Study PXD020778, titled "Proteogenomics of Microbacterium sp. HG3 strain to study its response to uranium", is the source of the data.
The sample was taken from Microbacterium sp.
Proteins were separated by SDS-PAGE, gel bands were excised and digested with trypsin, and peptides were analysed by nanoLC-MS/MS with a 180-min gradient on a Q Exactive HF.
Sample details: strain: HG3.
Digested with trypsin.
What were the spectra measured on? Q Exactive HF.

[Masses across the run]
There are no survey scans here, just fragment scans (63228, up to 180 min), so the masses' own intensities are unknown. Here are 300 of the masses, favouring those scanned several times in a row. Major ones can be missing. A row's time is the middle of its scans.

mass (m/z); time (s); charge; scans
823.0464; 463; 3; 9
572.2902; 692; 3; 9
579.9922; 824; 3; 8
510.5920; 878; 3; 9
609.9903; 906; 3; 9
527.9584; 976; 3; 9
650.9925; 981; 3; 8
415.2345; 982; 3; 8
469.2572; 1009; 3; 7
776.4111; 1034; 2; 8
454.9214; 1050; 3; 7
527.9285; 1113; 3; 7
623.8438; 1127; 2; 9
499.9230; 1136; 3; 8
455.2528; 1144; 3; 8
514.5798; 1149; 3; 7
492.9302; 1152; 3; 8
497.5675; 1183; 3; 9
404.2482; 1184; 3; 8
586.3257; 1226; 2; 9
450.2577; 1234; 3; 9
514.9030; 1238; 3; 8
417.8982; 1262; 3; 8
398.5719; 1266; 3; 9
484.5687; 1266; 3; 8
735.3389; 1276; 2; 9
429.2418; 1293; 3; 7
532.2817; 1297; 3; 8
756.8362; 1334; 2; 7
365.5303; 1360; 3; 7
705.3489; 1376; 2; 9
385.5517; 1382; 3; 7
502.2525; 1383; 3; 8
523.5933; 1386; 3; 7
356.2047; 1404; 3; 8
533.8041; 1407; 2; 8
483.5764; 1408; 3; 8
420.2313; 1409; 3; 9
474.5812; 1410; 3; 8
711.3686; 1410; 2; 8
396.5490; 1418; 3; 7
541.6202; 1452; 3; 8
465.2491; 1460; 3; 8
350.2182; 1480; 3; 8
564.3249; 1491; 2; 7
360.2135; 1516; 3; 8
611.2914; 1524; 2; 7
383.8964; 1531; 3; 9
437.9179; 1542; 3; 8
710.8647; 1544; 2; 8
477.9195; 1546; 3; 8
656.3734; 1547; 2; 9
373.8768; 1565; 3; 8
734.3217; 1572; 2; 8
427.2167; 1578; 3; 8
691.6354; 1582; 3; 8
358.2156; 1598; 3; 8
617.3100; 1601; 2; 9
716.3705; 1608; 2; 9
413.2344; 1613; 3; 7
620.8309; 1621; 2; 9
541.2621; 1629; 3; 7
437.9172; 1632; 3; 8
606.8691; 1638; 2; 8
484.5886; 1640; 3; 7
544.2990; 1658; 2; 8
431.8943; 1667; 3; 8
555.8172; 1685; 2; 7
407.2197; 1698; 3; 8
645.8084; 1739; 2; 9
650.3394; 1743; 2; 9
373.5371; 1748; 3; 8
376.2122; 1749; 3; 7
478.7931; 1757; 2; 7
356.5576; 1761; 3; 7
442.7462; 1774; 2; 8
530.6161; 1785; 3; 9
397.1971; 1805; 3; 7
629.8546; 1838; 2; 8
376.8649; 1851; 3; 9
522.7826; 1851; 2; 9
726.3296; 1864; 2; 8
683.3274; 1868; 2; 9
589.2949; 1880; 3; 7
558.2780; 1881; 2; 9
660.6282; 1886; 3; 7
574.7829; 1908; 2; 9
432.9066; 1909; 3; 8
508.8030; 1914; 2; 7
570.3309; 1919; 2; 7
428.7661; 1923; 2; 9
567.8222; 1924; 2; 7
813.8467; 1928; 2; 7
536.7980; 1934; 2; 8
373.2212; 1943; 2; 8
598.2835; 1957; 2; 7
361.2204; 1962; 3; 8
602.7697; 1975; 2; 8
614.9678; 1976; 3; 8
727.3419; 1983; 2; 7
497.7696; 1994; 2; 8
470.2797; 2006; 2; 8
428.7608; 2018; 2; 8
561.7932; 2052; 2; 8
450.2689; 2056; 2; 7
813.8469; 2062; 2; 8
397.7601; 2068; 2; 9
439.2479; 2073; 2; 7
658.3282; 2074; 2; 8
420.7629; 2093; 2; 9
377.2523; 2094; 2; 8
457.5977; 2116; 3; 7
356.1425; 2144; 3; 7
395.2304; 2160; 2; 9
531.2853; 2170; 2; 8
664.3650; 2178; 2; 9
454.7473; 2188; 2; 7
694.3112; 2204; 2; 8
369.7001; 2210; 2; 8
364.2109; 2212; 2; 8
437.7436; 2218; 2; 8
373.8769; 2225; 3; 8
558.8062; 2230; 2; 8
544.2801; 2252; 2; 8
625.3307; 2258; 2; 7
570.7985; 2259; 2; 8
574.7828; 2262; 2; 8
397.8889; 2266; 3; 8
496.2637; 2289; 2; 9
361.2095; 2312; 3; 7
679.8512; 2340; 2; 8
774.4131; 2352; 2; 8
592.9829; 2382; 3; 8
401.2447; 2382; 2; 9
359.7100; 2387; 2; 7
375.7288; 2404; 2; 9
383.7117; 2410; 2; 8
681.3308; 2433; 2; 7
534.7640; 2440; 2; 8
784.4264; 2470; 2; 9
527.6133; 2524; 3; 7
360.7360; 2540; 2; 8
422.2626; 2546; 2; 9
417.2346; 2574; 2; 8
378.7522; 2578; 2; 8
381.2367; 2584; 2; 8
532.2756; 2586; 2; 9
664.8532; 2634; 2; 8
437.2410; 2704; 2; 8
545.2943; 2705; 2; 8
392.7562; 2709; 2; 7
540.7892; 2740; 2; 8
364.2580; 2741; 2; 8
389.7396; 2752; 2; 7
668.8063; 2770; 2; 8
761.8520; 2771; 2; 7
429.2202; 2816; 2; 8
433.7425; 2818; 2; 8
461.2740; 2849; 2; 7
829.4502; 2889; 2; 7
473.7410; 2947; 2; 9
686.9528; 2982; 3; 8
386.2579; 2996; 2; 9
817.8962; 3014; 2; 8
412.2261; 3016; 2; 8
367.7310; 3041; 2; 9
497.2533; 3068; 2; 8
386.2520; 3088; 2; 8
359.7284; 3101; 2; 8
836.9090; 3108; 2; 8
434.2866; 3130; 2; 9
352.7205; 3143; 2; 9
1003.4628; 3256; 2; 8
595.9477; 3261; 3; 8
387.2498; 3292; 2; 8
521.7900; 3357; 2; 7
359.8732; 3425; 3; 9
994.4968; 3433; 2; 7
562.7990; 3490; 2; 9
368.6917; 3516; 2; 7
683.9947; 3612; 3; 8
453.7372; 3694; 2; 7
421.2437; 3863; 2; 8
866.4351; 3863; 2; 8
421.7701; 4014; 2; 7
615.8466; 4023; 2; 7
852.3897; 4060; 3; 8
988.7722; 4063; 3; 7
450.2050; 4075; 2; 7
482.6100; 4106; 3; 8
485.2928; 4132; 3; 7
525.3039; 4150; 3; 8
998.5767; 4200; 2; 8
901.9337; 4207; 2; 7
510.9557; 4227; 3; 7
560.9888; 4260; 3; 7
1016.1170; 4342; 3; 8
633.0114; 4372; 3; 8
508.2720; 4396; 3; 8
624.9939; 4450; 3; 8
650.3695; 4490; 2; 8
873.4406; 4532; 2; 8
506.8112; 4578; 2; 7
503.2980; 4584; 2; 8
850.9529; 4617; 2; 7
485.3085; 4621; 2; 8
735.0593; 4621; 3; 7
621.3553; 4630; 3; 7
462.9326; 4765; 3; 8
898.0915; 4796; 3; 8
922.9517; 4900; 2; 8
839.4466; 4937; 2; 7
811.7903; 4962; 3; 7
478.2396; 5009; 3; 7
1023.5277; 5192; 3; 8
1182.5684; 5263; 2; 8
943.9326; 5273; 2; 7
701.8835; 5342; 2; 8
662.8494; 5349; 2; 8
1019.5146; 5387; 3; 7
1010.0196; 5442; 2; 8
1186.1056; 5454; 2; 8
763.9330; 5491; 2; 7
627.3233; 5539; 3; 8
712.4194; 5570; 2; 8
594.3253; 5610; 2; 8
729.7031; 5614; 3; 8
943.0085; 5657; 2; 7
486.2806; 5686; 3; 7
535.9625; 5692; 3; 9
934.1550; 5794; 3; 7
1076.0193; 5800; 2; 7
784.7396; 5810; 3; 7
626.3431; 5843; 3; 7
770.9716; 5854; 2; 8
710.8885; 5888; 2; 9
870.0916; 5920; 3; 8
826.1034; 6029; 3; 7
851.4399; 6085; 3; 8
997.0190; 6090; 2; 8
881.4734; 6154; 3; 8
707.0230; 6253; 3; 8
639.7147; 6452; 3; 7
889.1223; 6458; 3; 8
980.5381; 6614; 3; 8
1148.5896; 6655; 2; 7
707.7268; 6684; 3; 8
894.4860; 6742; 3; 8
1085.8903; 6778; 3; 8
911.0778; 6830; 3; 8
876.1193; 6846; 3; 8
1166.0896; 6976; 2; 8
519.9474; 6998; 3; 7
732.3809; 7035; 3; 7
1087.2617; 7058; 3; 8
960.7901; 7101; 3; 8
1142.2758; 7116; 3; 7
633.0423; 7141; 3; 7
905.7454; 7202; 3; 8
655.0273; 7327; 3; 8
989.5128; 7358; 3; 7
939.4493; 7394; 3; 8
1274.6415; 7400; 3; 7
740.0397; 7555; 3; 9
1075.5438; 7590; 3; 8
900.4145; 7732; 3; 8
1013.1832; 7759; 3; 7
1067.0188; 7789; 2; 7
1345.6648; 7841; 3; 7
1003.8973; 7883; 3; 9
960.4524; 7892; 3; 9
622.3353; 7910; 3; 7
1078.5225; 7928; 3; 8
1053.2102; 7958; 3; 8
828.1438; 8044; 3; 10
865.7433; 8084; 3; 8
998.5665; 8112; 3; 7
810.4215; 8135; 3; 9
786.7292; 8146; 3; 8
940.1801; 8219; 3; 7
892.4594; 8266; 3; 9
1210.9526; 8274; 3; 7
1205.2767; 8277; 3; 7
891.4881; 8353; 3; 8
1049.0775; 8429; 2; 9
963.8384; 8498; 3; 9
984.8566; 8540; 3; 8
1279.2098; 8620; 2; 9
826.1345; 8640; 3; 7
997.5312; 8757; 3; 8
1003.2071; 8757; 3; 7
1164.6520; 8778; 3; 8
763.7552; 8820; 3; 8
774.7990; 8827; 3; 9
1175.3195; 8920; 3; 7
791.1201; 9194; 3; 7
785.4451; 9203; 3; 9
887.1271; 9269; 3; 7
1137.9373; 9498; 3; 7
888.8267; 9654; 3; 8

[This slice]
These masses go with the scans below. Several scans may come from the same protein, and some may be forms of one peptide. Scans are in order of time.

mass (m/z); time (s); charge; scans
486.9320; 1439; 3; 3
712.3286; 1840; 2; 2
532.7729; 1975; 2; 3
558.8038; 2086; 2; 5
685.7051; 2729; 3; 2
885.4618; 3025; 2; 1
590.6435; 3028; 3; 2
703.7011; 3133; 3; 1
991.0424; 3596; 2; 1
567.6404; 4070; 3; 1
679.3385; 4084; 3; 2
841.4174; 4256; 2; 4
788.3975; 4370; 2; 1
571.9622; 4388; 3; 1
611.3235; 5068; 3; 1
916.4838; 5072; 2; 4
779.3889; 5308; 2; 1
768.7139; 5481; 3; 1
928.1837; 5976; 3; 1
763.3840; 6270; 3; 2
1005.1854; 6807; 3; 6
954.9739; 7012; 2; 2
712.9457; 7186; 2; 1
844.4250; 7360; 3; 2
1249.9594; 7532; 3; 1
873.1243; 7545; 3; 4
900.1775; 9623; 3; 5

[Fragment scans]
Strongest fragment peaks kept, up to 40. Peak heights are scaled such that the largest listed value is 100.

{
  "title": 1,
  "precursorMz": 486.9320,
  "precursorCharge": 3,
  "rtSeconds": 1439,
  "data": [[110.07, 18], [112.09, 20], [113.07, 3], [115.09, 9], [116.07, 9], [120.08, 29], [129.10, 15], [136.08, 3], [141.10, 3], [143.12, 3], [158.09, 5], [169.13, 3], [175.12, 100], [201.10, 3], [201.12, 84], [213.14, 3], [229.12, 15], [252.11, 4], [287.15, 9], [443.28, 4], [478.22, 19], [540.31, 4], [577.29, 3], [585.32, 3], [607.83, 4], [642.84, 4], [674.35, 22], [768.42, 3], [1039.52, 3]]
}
Assignment: DLFRPRPVSTDR (confident, 99%)
Interpreted peaks: 112.09 -> imm R-NH3; 120.08 -> imm F; 158.09 -> y1-NH3; 175.12 -> y1; 201.12 -> a2; 229.12 -> b2; 478.22 -> y4; 577.29 -> y5; 585.32 -> b10++; 642.84 -> b11++; 674.35 -> y6; 768.42 -> b6-NH3

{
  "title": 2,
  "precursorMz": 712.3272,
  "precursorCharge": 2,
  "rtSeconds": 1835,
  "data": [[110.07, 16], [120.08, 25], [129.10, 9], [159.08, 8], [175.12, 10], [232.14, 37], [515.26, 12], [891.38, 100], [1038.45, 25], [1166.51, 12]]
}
Assignment: TGVGAFPSSSDADGR (fairly confident, 90%)
Interpreted peaks: 120.08 -> imm F; 159.08 -> b2; 175.12 -> y1; 232.14 -> y2; 515.26 -> b6-H2O; 891.38 -> y9; 1038.45 -> y10; 1166.51 -> y12

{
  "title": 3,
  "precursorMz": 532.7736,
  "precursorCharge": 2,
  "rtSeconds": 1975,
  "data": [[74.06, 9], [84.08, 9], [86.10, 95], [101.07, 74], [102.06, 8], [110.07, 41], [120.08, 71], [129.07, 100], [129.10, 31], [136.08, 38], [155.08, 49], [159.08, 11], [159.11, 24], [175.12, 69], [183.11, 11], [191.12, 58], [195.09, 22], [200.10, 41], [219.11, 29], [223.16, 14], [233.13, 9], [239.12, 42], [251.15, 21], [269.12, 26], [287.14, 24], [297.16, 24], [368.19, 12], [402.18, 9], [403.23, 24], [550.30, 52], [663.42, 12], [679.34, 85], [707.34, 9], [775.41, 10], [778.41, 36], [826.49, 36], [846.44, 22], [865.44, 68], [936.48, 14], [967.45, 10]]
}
Assignment: GAASVEFVER (confident, 99%)
Interpreted peaks: 101.07 -> a2; 102.06 -> imm E; 120.08 -> imm F; 129.07 -> b2; 159.08 -> int. AS; 175.12 -> y1; 200.10 -> b3; 269.12 -> b4-H2O; 287.14 -> b4; 368.19 -> b5-H2O; 403.23 -> y3; 550.30 -> y4; 679.34 -> y5; 778.41 -> y6; 865.44 -> y7; 936.48 -> y8

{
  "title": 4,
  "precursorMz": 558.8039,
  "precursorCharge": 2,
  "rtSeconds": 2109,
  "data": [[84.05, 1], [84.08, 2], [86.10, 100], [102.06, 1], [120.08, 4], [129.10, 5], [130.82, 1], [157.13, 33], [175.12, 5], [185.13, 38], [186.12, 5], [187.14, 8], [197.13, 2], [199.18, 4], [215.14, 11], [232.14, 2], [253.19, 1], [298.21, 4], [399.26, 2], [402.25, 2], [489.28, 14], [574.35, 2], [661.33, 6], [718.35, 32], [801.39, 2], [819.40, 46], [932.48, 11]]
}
Assignment: ALITGGDSGIGR (confident, 99%)
Interpreted peaks: 86.10 -> imm L/I; 157.13 -> a2; 175.12 -> y1; 185.13 -> b2; 187.14 -> int. IT-CO; 197.13 -> int. IT-H2O; 215.14 -> int. IT; 232.14 -> y2; 298.21 -> b3; 399.26 -> b4; 402.25 -> y4; 489.28 -> y5; 661.33 -> y7; 718.35 -> y8; 819.40 -> y9; 932.48 -> y10

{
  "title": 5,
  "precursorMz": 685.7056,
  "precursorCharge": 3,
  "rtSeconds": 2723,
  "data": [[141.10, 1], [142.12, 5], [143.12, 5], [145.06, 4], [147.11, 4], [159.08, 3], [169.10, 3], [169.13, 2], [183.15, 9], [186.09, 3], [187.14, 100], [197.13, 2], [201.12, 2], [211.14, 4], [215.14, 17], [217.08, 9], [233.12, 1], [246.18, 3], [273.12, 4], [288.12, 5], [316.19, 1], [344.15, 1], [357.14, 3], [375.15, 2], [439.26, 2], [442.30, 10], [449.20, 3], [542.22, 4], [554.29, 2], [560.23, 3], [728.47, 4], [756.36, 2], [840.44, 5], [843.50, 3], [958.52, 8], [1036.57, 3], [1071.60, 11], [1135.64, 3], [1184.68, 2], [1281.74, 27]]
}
Assignment: TITDASGQPILDDTGKPVVK (confident, 99%)
Interpreted peaks: 145.06 -> int. SG; 147.11 -> y1; 159.08 -> int. AS; 183.15 -> int. PI-CO; 186.09 -> int. GQ; 187.14 -> a2; 197.13 -> b2-H2O; 211.14 -> int. PI; 215.14 -> b2; 217.08 -> int. TD; 246.18 -> y2; 273.12 -> int. SGQ; 288.12 -> int. TDA; 316.19 -> b3; 344.15 -> int. ASGQ; 375.15 -> int. TDAS; 439.26 -> int. PILD; 442.30 -> y4; 554.29 -> int. PILDD; 728.47 -> y7; 756.36 -> b8-H2O; 843.50 -> y8; 958.52 -> y9; 1071.60 -> y10; 1184.68 -> y11; 1281.74 -> y12

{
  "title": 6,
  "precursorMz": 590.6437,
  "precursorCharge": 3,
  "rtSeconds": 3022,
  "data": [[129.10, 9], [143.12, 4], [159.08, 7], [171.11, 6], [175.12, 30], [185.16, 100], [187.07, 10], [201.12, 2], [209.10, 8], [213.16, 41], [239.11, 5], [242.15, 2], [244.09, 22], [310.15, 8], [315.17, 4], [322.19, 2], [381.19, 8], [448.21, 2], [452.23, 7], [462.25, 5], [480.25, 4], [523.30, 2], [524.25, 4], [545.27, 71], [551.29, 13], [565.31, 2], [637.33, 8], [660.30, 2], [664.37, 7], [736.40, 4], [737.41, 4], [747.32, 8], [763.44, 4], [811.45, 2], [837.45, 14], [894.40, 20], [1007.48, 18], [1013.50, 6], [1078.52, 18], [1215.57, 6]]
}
Assignment: VIVAATHAIFSDPASDR (confident, 99%)
Interpreted peaks: 143.12 -> int. VA-CO; 159.08 -> int. AS; 171.11 -> int. VA; 175.12 -> y1; 185.16 -> a2; 209.10 -> int. HA; 213.16 -> b2; 239.11 -> int. TH; 242.15 -> int. VAA; 310.15 -> int. ATH; 322.19 -> int. HAI; 381.19 -> int. AATH; 448.21 -> y4; 545.27 -> y5; 660.30 -> y6; 747.32 -> y7; 763.44 -> b8; 894.40 -> y8; 1007.48 -> y9; 1078.52 -> y10; 1215.57 -> y11

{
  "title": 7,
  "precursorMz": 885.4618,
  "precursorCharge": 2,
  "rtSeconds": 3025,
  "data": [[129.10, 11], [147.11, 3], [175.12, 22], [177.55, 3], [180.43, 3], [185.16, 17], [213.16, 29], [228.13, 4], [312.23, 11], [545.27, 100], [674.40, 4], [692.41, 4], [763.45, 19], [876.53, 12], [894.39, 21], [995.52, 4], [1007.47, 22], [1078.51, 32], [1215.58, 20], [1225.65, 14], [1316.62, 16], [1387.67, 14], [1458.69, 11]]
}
Same neutral mass as scan 6, at another charge and at about the same time. Recurring here: that scan's b2, b8, y1, y5, y8, y9, y10 and y11.
Assignment: VIVAATHAIFSDPASDR (confident, 99%)
Interpreted peaks: 175.12 -> y1; 185.16 -> a2; 213.16 -> b2; 312.23 -> b3; 545.27 -> y5; 674.40 -> b7-H2O; 692.41 -> b7; 763.45 -> b8; 876.53 -> b9; 894.39 -> y8; 1007.47 -> y9; 1078.51 -> y10; 1215.58 -> y11; 1225.65 -> b12; 1316.62 -> y12; 1387.67 -> y13; 1458.69 -> y14

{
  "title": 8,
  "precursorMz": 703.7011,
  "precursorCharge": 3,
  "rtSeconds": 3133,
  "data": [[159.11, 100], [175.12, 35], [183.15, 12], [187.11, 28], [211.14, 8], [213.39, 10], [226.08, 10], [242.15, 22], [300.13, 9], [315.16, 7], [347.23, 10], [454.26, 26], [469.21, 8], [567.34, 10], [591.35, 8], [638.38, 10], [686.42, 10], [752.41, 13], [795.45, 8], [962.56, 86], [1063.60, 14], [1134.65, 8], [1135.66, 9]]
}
Assignment: SVQNGIGTM(ox)AATPLNAIAHAR (confident, 99%)
Interpreted peaks: 159.11 -> a2; 175.12 -> y1; 183.15 -> int. PL-CO; 187.11 -> b2; 211.14 -> int. PL; 300.13 -> int. QNG; 315.16 -> b3; 454.26 -> y4; 469.21 -> b5-NH3; 567.34 -> y5; 638.38 -> y6; 752.41 -> y7; 962.56 -> y9; 1063.60 -> y10; 1134.65 -> y11; 1135.66 -> y11 13C

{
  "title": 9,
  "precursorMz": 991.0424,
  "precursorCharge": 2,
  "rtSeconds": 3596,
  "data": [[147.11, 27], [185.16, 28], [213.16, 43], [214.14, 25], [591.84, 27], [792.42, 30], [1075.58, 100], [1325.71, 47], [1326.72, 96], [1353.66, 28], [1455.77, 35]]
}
Assignment: LVAELEHLSTVGRDEIAK isolated at M+1 (fairly confident, 90%)
Interpreted peaks: 147.11 -> y1; 185.16 -> a2; 213.16 -> b2; 792.42 -> b7; 1075.58 -> y10; 1325.71 -> y12; 1326.72 -> y12 13C

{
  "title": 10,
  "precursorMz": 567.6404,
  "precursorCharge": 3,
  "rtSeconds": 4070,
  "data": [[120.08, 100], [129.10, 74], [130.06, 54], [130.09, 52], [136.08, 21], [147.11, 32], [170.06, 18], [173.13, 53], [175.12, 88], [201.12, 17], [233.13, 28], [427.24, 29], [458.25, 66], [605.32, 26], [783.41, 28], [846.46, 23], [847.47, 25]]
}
Assignment: RAAQLNEAGALFPWR isolated at M+1 (fairly confident, 90%)
Interpreted peaks: 120.08 -> imm F; 175.12 -> y1; 427.24 -> b4; 458.25 -> y3; 605.32 -> y4; 783.41 -> b7; 846.46 -> y7

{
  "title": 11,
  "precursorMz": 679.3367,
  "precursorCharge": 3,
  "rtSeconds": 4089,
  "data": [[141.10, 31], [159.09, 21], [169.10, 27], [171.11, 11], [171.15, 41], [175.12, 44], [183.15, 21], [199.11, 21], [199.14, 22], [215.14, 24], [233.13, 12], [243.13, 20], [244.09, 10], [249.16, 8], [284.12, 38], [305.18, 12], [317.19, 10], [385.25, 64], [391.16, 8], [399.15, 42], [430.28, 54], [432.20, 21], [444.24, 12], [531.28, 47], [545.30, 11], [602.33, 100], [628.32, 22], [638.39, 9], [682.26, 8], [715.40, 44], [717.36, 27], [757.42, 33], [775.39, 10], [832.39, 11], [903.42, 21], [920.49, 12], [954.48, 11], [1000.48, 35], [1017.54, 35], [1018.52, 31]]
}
Assignment: VVGATPLPADDPADWPEGTK (fairly confident, 90%)
Interpreted peaks: 159.09 -> imm W; 171.15 -> a2; 199.14 -> b2; 284.12 -> int. PAD; 305.18 -> y3; 399.15 -> int. PADD; 531.28 -> y5; 638.39 -> b7; 717.36 -> y6; 832.39 -> y7; 903.42 -> y8; 1000.48 -> y9; 1018.52 -> b11-H2O

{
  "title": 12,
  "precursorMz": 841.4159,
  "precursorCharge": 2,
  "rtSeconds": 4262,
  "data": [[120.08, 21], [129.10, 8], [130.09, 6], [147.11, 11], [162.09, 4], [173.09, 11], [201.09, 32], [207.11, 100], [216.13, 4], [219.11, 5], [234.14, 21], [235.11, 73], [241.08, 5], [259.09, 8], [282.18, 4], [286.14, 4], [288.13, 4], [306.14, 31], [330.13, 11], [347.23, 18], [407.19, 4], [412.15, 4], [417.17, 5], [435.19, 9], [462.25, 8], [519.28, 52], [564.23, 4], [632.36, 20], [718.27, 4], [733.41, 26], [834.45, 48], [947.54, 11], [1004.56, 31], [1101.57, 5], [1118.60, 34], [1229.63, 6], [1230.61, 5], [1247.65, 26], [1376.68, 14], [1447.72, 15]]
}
Assignment: SFAEENGLTTIGDLSK (confident, 99%)
Interpreted peaks: 120.08 -> imm F; 129.10 -> y1-H2O; 130.09 -> y1-NH3; 147.11 -> y1; 173.09 -> int. AE-CO; 201.09 -> int. AE; 207.11 -> a2; 216.13 -> y2-H2O; 219.11 -> int. FA; 234.14 -> y2; 235.11 -> b2; 241.08 -> int. EE-H2O; 259.09 -> int. EE; 286.14 -> int. IGD; 288.13 -> b3-H2O; 306.14 -> b3; 330.13 -> int. AEE; 347.23 -> y3; 407.19 -> a4; 417.17 -> b4-H2O; 435.19 -> b4; 462.25 -> y4; 519.28 -> y5; 564.23 -> b5; 632.36 -> y6; 718.27 -> b7-NH3; 733.41 -> y7; 834.45 -> y8; 947.54 -> y9; 1004.56 -> y10; 1101.57 -> y11-NH3; 1118.60 -> y11; 1229.63 -> y12-H2O; 1230.61 -> y12-NH3; 1247.65 -> y12; 1376.68 -> y13; 1447.72 -> y14

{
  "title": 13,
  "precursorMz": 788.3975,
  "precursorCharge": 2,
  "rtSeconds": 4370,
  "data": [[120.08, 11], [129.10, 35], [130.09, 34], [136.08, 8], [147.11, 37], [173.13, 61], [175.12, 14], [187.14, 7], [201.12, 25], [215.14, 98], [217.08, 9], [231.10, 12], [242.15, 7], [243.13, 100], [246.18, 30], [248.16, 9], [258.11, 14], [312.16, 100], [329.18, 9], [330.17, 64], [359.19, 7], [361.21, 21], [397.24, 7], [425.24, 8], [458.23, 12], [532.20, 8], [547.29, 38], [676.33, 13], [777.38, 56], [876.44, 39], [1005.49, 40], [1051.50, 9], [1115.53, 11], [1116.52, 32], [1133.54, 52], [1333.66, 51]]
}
Assignment: IESIQEVTEWDVK (confident, 99%)
Interpreted peaks: 129.10 -> y1-H2O; 130.09 -> y1-NH3; 147.11 -> y1; 173.13 -> int. SI-CO; 201.12 -> int. SI; 215.14 -> a2; 217.08 -> int. ES; 231.10 -> int. TE; 242.15 -> int. IQ; 243.13 -> b2; 246.18 -> y2; 258.11 -> int. QE; 312.16 -> b3-H2O; 329.18 -> int. SIQ; 330.17 -> b3; 361.21 -> y3; 425.24 -> b4-H2O; 458.23 -> int. ESIQ; 547.29 -> y4; 676.33 -> y5; 777.38 -> y6; 876.44 -> y7; 1005.49 -> y8; 1115.53 -> y9-H2O; 1116.52 -> y9-NH3; 1133.54 -> y9; 1333.66 -> y11

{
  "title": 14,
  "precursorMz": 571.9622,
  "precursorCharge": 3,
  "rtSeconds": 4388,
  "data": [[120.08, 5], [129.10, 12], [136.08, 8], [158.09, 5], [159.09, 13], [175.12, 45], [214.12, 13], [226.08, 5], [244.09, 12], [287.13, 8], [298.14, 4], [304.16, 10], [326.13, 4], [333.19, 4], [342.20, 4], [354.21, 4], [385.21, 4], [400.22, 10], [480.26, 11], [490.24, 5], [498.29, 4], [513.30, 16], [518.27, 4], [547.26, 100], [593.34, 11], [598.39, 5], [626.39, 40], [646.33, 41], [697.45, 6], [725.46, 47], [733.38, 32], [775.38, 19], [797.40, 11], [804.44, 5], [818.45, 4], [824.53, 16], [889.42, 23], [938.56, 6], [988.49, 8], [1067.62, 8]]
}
Assignment: RVFDTNLAGM(ox)LFSAR (confident, 99%)
Interpreted peaks: 120.08 -> b2-NH3++; 158.09 -> y1-NH3; 175.12 -> y1; 333.19 -> y3; 480.26 -> y4; 518.27 -> b4; 593.34 -> y5; 733.38 -> b6; 797.40 -> y7; 804.44 -> y8-CH4SO
Probably mixed in: KGVDLLVVNEVGWER (3+, m/z 571.65): 304.16 -> y2; 400.22 -> b4; 490.24 -> y3; 513.30 -> b5; 547.26 -> y4; 626.39 -> b6; 646.33 -> y5; 725.46 -> b7; 775.38 -> y6; 824.53 -> b8; 889.42 -> y7; 988.49 -> y8; 1067.62 -> b10

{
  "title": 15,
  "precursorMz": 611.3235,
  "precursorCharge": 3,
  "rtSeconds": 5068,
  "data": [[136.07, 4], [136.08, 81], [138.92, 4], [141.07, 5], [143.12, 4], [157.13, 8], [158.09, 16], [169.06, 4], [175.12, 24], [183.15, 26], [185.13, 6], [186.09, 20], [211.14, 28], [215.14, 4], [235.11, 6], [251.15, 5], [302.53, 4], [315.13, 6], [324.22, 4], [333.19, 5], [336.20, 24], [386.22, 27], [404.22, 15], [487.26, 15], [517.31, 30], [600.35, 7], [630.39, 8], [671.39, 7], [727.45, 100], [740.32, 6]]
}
Assignment: NAEVDGTAYALPLIASAR (fairly confident, 90%)
Interpreted peaks: 136.08 -> imm Y; 157.13 -> int. AL-CO; 158.09 -> a2; 169.06 -> b2-NH3; 175.12 -> y1; 183.15 -> int. LP-CO; 185.13 -> int. AL; 186.09 -> b2; 211.14 -> int. LP; 235.11 -> int. AY; 315.13 -> b3; 333.19 -> y3; 386.22 -> y4-H2O; 404.22 -> y4; 517.31 -> y5; 630.39 -> y6; 727.45 -> y7; 740.32 -> b8-H2O

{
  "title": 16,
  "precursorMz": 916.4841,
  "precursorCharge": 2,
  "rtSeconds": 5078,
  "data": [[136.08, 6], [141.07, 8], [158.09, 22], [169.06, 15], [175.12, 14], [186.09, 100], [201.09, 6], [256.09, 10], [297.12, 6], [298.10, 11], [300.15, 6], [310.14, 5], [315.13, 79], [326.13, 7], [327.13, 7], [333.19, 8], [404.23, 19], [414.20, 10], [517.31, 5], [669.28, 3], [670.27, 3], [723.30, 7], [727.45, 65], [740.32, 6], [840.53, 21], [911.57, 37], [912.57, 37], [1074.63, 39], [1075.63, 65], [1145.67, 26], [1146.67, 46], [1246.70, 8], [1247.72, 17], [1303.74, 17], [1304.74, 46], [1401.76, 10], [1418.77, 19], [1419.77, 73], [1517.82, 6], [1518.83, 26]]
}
The same neutral mass as scan 15, in a different charge state and at about the same time. The peaks in common include scan 15's b2, b3, y1, y3, y4, y5 and y7.
Assignment: NAEVDGTAYALPLIASAR (confident, 99%)
Interpreted peaks: 136.08 -> imm Y; 158.09 -> a2; 169.06 -> b2-NH3; 175.12 -> y1; 186.09 -> b2; 201.09 -> int. AE; 297.12 -> b3-H2O; 298.10 -> b3-NH3; 300.15 -> int. AEV; 315.13 -> b3; 333.19 -> y3; 404.23 -> y4; 414.20 -> b4; 517.31 -> y5; 669.28 -> b7-H2O; 670.27 -> b7-NH3; 727.45 -> y7; 740.32 -> b8-H2O; 840.53 -> y8; 911.57 -> y9; 912.57 -> y9 13C; 1074.63 -> y10; 1145.67 -> y11; 1303.74 -> y13; 1418.77 -> y14; 1517.82 -> y15

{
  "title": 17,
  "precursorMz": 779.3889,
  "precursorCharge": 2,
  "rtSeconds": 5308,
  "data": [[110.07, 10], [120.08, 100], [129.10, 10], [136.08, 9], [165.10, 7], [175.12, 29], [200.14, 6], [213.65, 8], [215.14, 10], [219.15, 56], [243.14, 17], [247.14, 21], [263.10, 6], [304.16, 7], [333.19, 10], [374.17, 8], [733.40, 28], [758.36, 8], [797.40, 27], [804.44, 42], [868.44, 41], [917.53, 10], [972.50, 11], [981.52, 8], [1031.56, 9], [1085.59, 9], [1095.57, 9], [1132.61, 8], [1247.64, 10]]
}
Compared with scan 14, the neutral mass is about 156.10 Da lighter. Recurring here: that scan's y1, y3 and y7.
Assignment: VFDTNLAGM(ox)LFSAR (confident, 99%)
Interpreted peaks: 120.08 -> imm F; 175.12 -> y1; 219.15 -> a2; 247.14 -> b2; 263.10 -> int. FD; 333.19 -> y3; 733.40 -> y7-CH4SO; 797.40 -> y7; 804.44 -> y8-CH4SO; 868.44 -> y8; 981.52 -> y9; 1031.56 -> y10-CH4SO; 1095.57 -> y10; 1132.61 -> y11-CH4SO; 1247.64 -> y12-CH4SO

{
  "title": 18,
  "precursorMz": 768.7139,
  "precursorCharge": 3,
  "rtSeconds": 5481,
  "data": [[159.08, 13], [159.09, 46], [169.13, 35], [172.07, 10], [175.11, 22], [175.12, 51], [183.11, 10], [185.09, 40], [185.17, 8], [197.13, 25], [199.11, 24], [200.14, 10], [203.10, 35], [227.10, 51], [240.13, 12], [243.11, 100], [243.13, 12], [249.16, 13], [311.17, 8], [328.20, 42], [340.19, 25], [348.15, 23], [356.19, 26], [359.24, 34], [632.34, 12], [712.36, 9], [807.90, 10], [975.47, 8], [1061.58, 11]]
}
Assignment: AGNIIEM(ox)DDLREWLGTDALR (fairly confident, 90%)
Interpreted peaks: 159.09 -> imm W; 175.12 -> y1; 243.11 -> b3; 328.20 -> a4; 356.19 -> b4; 359.24 -> y3; 632.34 -> y6

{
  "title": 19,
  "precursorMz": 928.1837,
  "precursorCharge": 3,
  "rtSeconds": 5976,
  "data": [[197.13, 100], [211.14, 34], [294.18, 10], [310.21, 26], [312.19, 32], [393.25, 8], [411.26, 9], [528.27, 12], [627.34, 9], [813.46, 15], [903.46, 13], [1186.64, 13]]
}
Assignment: VPLTTDTTALLGSLQVLRPEVTSQSR (tentative, 60%); alternatively other (tentative, 40%)
Interpreted peaks: 197.13 -> b2; 211.14 -> int. PL; 294.18 -> int. PLT-H2O; 310.21 -> b3; 312.19 -> int. PLT; 393.25 -> b4-H2O; 411.26 -> b4; 528.27 -> int. PLTTD; 627.34 -> b6; 903.46 -> y8; 1186.64 -> y22++

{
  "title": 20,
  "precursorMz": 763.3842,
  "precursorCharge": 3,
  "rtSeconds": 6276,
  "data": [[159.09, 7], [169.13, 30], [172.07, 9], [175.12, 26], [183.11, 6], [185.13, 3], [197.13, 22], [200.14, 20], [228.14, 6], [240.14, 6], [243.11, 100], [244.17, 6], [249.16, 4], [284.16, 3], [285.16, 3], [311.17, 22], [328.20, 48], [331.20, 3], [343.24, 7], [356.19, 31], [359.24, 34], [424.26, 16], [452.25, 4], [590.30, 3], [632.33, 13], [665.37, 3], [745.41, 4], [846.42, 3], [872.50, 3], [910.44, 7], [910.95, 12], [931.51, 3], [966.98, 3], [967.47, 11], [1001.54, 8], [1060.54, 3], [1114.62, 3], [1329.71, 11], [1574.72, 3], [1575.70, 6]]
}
Compared with scan 18, the neutral mass is about 15.99 Da lighter. Recurring here: scan 18's b3, b4, y1, y3 and y6.
Assignment: AGNIIEMDDLREWLGTDALR (confident, 99%)
Interpreted peaks: 159.09 -> imm W; 172.07 -> int. GN; 175.12 -> y1; 185.13 -> int. AL; 200.14 -> int. NI-CO; 228.14 -> int. NI; 243.11 -> b3; 285.16 -> int. GNI; 328.20 -> a4; 356.19 -> b4; 359.24 -> y3; 452.25 -> b5-NH3; 632.33 -> y6; 665.37 -> y11++; 745.41 -> y7; 910.44 -> y15++; 931.51 -> y8; 966.98 -> y16++; 1060.54 -> y9; 1329.71 -> y11

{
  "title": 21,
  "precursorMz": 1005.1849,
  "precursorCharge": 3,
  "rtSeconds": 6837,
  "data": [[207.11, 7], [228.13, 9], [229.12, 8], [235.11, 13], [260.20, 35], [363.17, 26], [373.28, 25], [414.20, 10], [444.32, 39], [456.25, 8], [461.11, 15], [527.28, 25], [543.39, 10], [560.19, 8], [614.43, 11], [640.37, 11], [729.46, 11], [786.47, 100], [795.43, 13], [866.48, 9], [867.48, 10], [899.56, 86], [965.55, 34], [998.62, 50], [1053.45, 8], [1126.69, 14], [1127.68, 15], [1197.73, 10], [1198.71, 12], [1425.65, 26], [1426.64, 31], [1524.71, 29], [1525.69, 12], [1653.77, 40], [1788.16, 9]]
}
Assignment: ATSITLHAAVDDDDVEYAQVLGDAVALIK (confident, 99%)
Interpreted peaks: 207.11 -> int. YA-CO; 228.13 -> int. QV; 229.12 -> int. VE; 235.11 -> int. YA; 260.20 -> y2; 363.17 -> int. YAQ; 373.28 -> y3; 444.32 -> y4; 456.25 -> b5-H2O; 461.11 -> int. DDDD; 543.39 -> y5; 614.43 -> y6; 729.46 -> y7; 786.47 -> y8; 795.43 -> b8; 866.48 -> b9; 899.56 -> y9; 965.55 -> b10; 998.62 -> y10; 1126.69 -> y11; 1127.68 -> y11 13C; 1197.73 -> y12; 1425.65 -> b14; 1426.64 -> b14 13C; 1524.71 -> b15; 1653.77 -> b16

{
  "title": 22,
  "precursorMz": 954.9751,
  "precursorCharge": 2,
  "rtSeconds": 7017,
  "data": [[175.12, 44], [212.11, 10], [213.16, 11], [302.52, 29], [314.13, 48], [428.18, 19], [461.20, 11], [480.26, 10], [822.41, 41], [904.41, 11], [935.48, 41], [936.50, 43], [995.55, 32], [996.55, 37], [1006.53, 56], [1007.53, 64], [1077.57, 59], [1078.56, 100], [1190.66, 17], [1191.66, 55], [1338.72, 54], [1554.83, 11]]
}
Assignment: GSNPTDFLAAIENVAYAR (fairly confident, 90%)
Interpreted peaks: 175.12 -> y1; 314.13 -> int. PTD; 428.18 -> int. NPTD; 461.20 -> int. PTDF; 480.26 -> y4; 822.41 -> y7; 935.48 -> y8; 936.50 -> y8 13C; 1006.53 -> y9; 1007.53 -> y9 13C; 1077.57 -> y10; 1190.66 -> y11

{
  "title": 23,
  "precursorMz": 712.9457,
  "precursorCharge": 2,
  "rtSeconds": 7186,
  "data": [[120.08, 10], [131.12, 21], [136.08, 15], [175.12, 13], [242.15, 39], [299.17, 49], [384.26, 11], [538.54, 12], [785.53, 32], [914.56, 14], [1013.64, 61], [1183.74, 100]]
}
Assignment: LQGIVESLLLLAR (confident, 99%)
Interpreted peaks: 175.12 -> y1; 242.15 -> b2; 299.17 -> b3; 384.26 -> y7-H2O++; 785.53 -> y7; 914.56 -> y8; 1013.64 -> y9; 1183.74 -> y11

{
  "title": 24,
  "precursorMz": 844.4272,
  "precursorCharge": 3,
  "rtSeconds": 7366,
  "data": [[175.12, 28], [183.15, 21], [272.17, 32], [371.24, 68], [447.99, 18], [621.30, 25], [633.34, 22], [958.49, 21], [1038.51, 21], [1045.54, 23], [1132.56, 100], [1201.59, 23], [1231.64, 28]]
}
Assignment: VAFSGFAPGFGYVVSSDPLFDVPR (fairly confident, 90%)
Interpreted peaks: 175.12 -> y1; 272.17 -> y2; 371.24 -> y3; 633.34 -> y5; 958.49 -> y8; 1038.51 -> b11; 1045.54 -> y9; 1132.56 -> y10; 1201.59 -> b12; 1231.64 -> y11

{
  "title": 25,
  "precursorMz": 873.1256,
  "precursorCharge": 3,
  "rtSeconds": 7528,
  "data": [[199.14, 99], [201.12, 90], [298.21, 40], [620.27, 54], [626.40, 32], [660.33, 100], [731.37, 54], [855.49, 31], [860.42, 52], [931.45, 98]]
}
Assignment: VVVTPPVYPPFYDLVAEAGAEVER (fairly confident, 90%)
Interpreted peaks: 199.14 -> b2; 201.12 -> int. VT; 298.21 -> b3; 620.27 -> int. PPFYD; 660.33 -> y6; 731.37 -> y7; 855.49 -> b8; 860.42 -> y8; 931.45 -> y9

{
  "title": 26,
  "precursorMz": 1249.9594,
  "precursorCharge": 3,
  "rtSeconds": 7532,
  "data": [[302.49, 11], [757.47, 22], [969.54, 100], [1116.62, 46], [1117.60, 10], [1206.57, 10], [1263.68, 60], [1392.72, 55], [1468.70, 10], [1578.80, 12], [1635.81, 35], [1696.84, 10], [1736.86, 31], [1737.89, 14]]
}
Assignment: TFIGPEGPRPVSDDVETTLTGWEFFPDALELGVR (fairly confident, 90%)
Interpreted peaks: 757.47 -> y7; 969.54 -> y9; 1116.62 -> y10; 1263.68 -> y11; 1392.72 -> y12; 1468.70 -> b14; 1578.80 -> y13; 1635.81 -> y14; 1696.84 -> b16; 1736.86 -> y15

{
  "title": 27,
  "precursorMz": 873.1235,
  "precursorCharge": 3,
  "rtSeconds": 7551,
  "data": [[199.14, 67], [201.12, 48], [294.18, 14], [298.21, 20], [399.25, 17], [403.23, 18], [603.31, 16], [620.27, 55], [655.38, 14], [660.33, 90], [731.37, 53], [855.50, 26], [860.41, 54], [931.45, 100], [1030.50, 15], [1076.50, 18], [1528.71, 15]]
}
Same precursor as scan 25 and at about the same time. Shared peaks include scan 25's b2, b3, b8, y6, y7, y8 and y9.
Assignment: VVVTPPVYPPFYDLVAEAGAEVER (fairly confident, 90%)
Interpreted peaks: 199.14 -> b2; 201.12 -> int. VT; 294.18 -> int. PPV; 298.21 -> b3; 399.25 -> b4; 403.23 -> y3; 603.31 -> y5; 620.27 -> int. PPFYD; 660.33 -> y6; 731.37 -> y7; 855.50 -> b8; 860.41 -> y8; 931.45 -> y9; 1030.50 -> y10

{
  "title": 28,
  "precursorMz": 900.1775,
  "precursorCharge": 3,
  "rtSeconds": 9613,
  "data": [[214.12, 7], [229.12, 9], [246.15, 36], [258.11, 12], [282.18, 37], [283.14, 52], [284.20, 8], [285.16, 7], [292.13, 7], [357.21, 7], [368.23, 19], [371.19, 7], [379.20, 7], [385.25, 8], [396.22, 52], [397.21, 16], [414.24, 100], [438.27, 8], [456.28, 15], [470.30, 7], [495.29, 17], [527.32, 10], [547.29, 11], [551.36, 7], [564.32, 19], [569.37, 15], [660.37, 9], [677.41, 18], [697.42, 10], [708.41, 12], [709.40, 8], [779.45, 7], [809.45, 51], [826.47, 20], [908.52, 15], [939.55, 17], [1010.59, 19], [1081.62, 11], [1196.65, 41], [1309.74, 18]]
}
Assignment: unknown

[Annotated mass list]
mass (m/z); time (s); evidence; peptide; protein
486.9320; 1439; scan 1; DLFRPRPVSTDR; -
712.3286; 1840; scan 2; TGVGAFPSSSDADGR; -
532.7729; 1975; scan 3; GAASVEFVER; -
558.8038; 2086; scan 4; ALITGGDSGIGR; SDR family oxidoreductase (A0ACD4B4K0)
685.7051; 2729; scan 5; TITDASGQPILDDTGKPVVK; -
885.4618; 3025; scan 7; VIVAATHAIFSDPASDR; -
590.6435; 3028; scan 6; VIVAATHAIFSDPASDR; -
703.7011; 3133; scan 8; SVQNGIGTM(ox)AATPLNAIAHAR; -
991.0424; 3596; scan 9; LVAELEHLSTVGRDEIAK isolated at M+1; -
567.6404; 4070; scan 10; RAAQLNEAGALFPWR isolated at M+1; -
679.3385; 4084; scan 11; VVGATPLPADDPADWPEGTK; -
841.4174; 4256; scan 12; SFAEENGLTTIGDLSK; -
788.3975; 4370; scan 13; IESIQEVTEWDVK; -
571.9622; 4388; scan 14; RVFDTNLAGM(ox)LFSAR; SDR family oxidoreductase (A0ACD4B4K0)
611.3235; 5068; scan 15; NAEVDGTAYALPLIASAR; Solute-binding protein (A0A4Y4B0A1)
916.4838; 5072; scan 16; NAEVDGTAYALPLIASAR; Solute-binding protein (A0A4Y4B0A1)
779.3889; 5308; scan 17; VFDTNLAGM(ox)LFSAR; SDR family oxidoreductase (A0ACD4B4K0)
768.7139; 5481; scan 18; AGNIIEM(ox)DDLREWLGTDALR; -
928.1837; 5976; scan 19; VPLTTDTTALLGSLQVLRPEVTSQSR (uncertain); -
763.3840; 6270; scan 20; AGNIIEMDDLREWLGTDALR; -
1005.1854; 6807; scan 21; ATSITLHAAVDDDDVEYAQVLGDAVALIK; -
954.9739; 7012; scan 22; GSNPTDFLAAIENVAYAR; -
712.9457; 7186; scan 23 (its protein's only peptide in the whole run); LQGIVESLLLLAR; histidine kinase (A0AAJ5VB45) (rests on one peptide)
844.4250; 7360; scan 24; VAFSGFAPGFGYVVSSDPLFDVPR; 5-oxoprolinase/urea amidolyase family protein (A0AAD3ZY50)
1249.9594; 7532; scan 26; TFIGPEGPRPVSDDVETTLTGWEFFPDALELGVR; -
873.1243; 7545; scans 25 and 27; VVVTPPVYPPFYDLVAEAGAEVER; -
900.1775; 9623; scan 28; no label; -

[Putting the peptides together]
- Scans 4, 14 and 17: 3 peptides of SDR family oxidoreductase (NMQ05_15120, A0ACD4B4K0, Microbacterium maritypicum). These scans cover residues 53-64 and 156-170 of its 294 residues.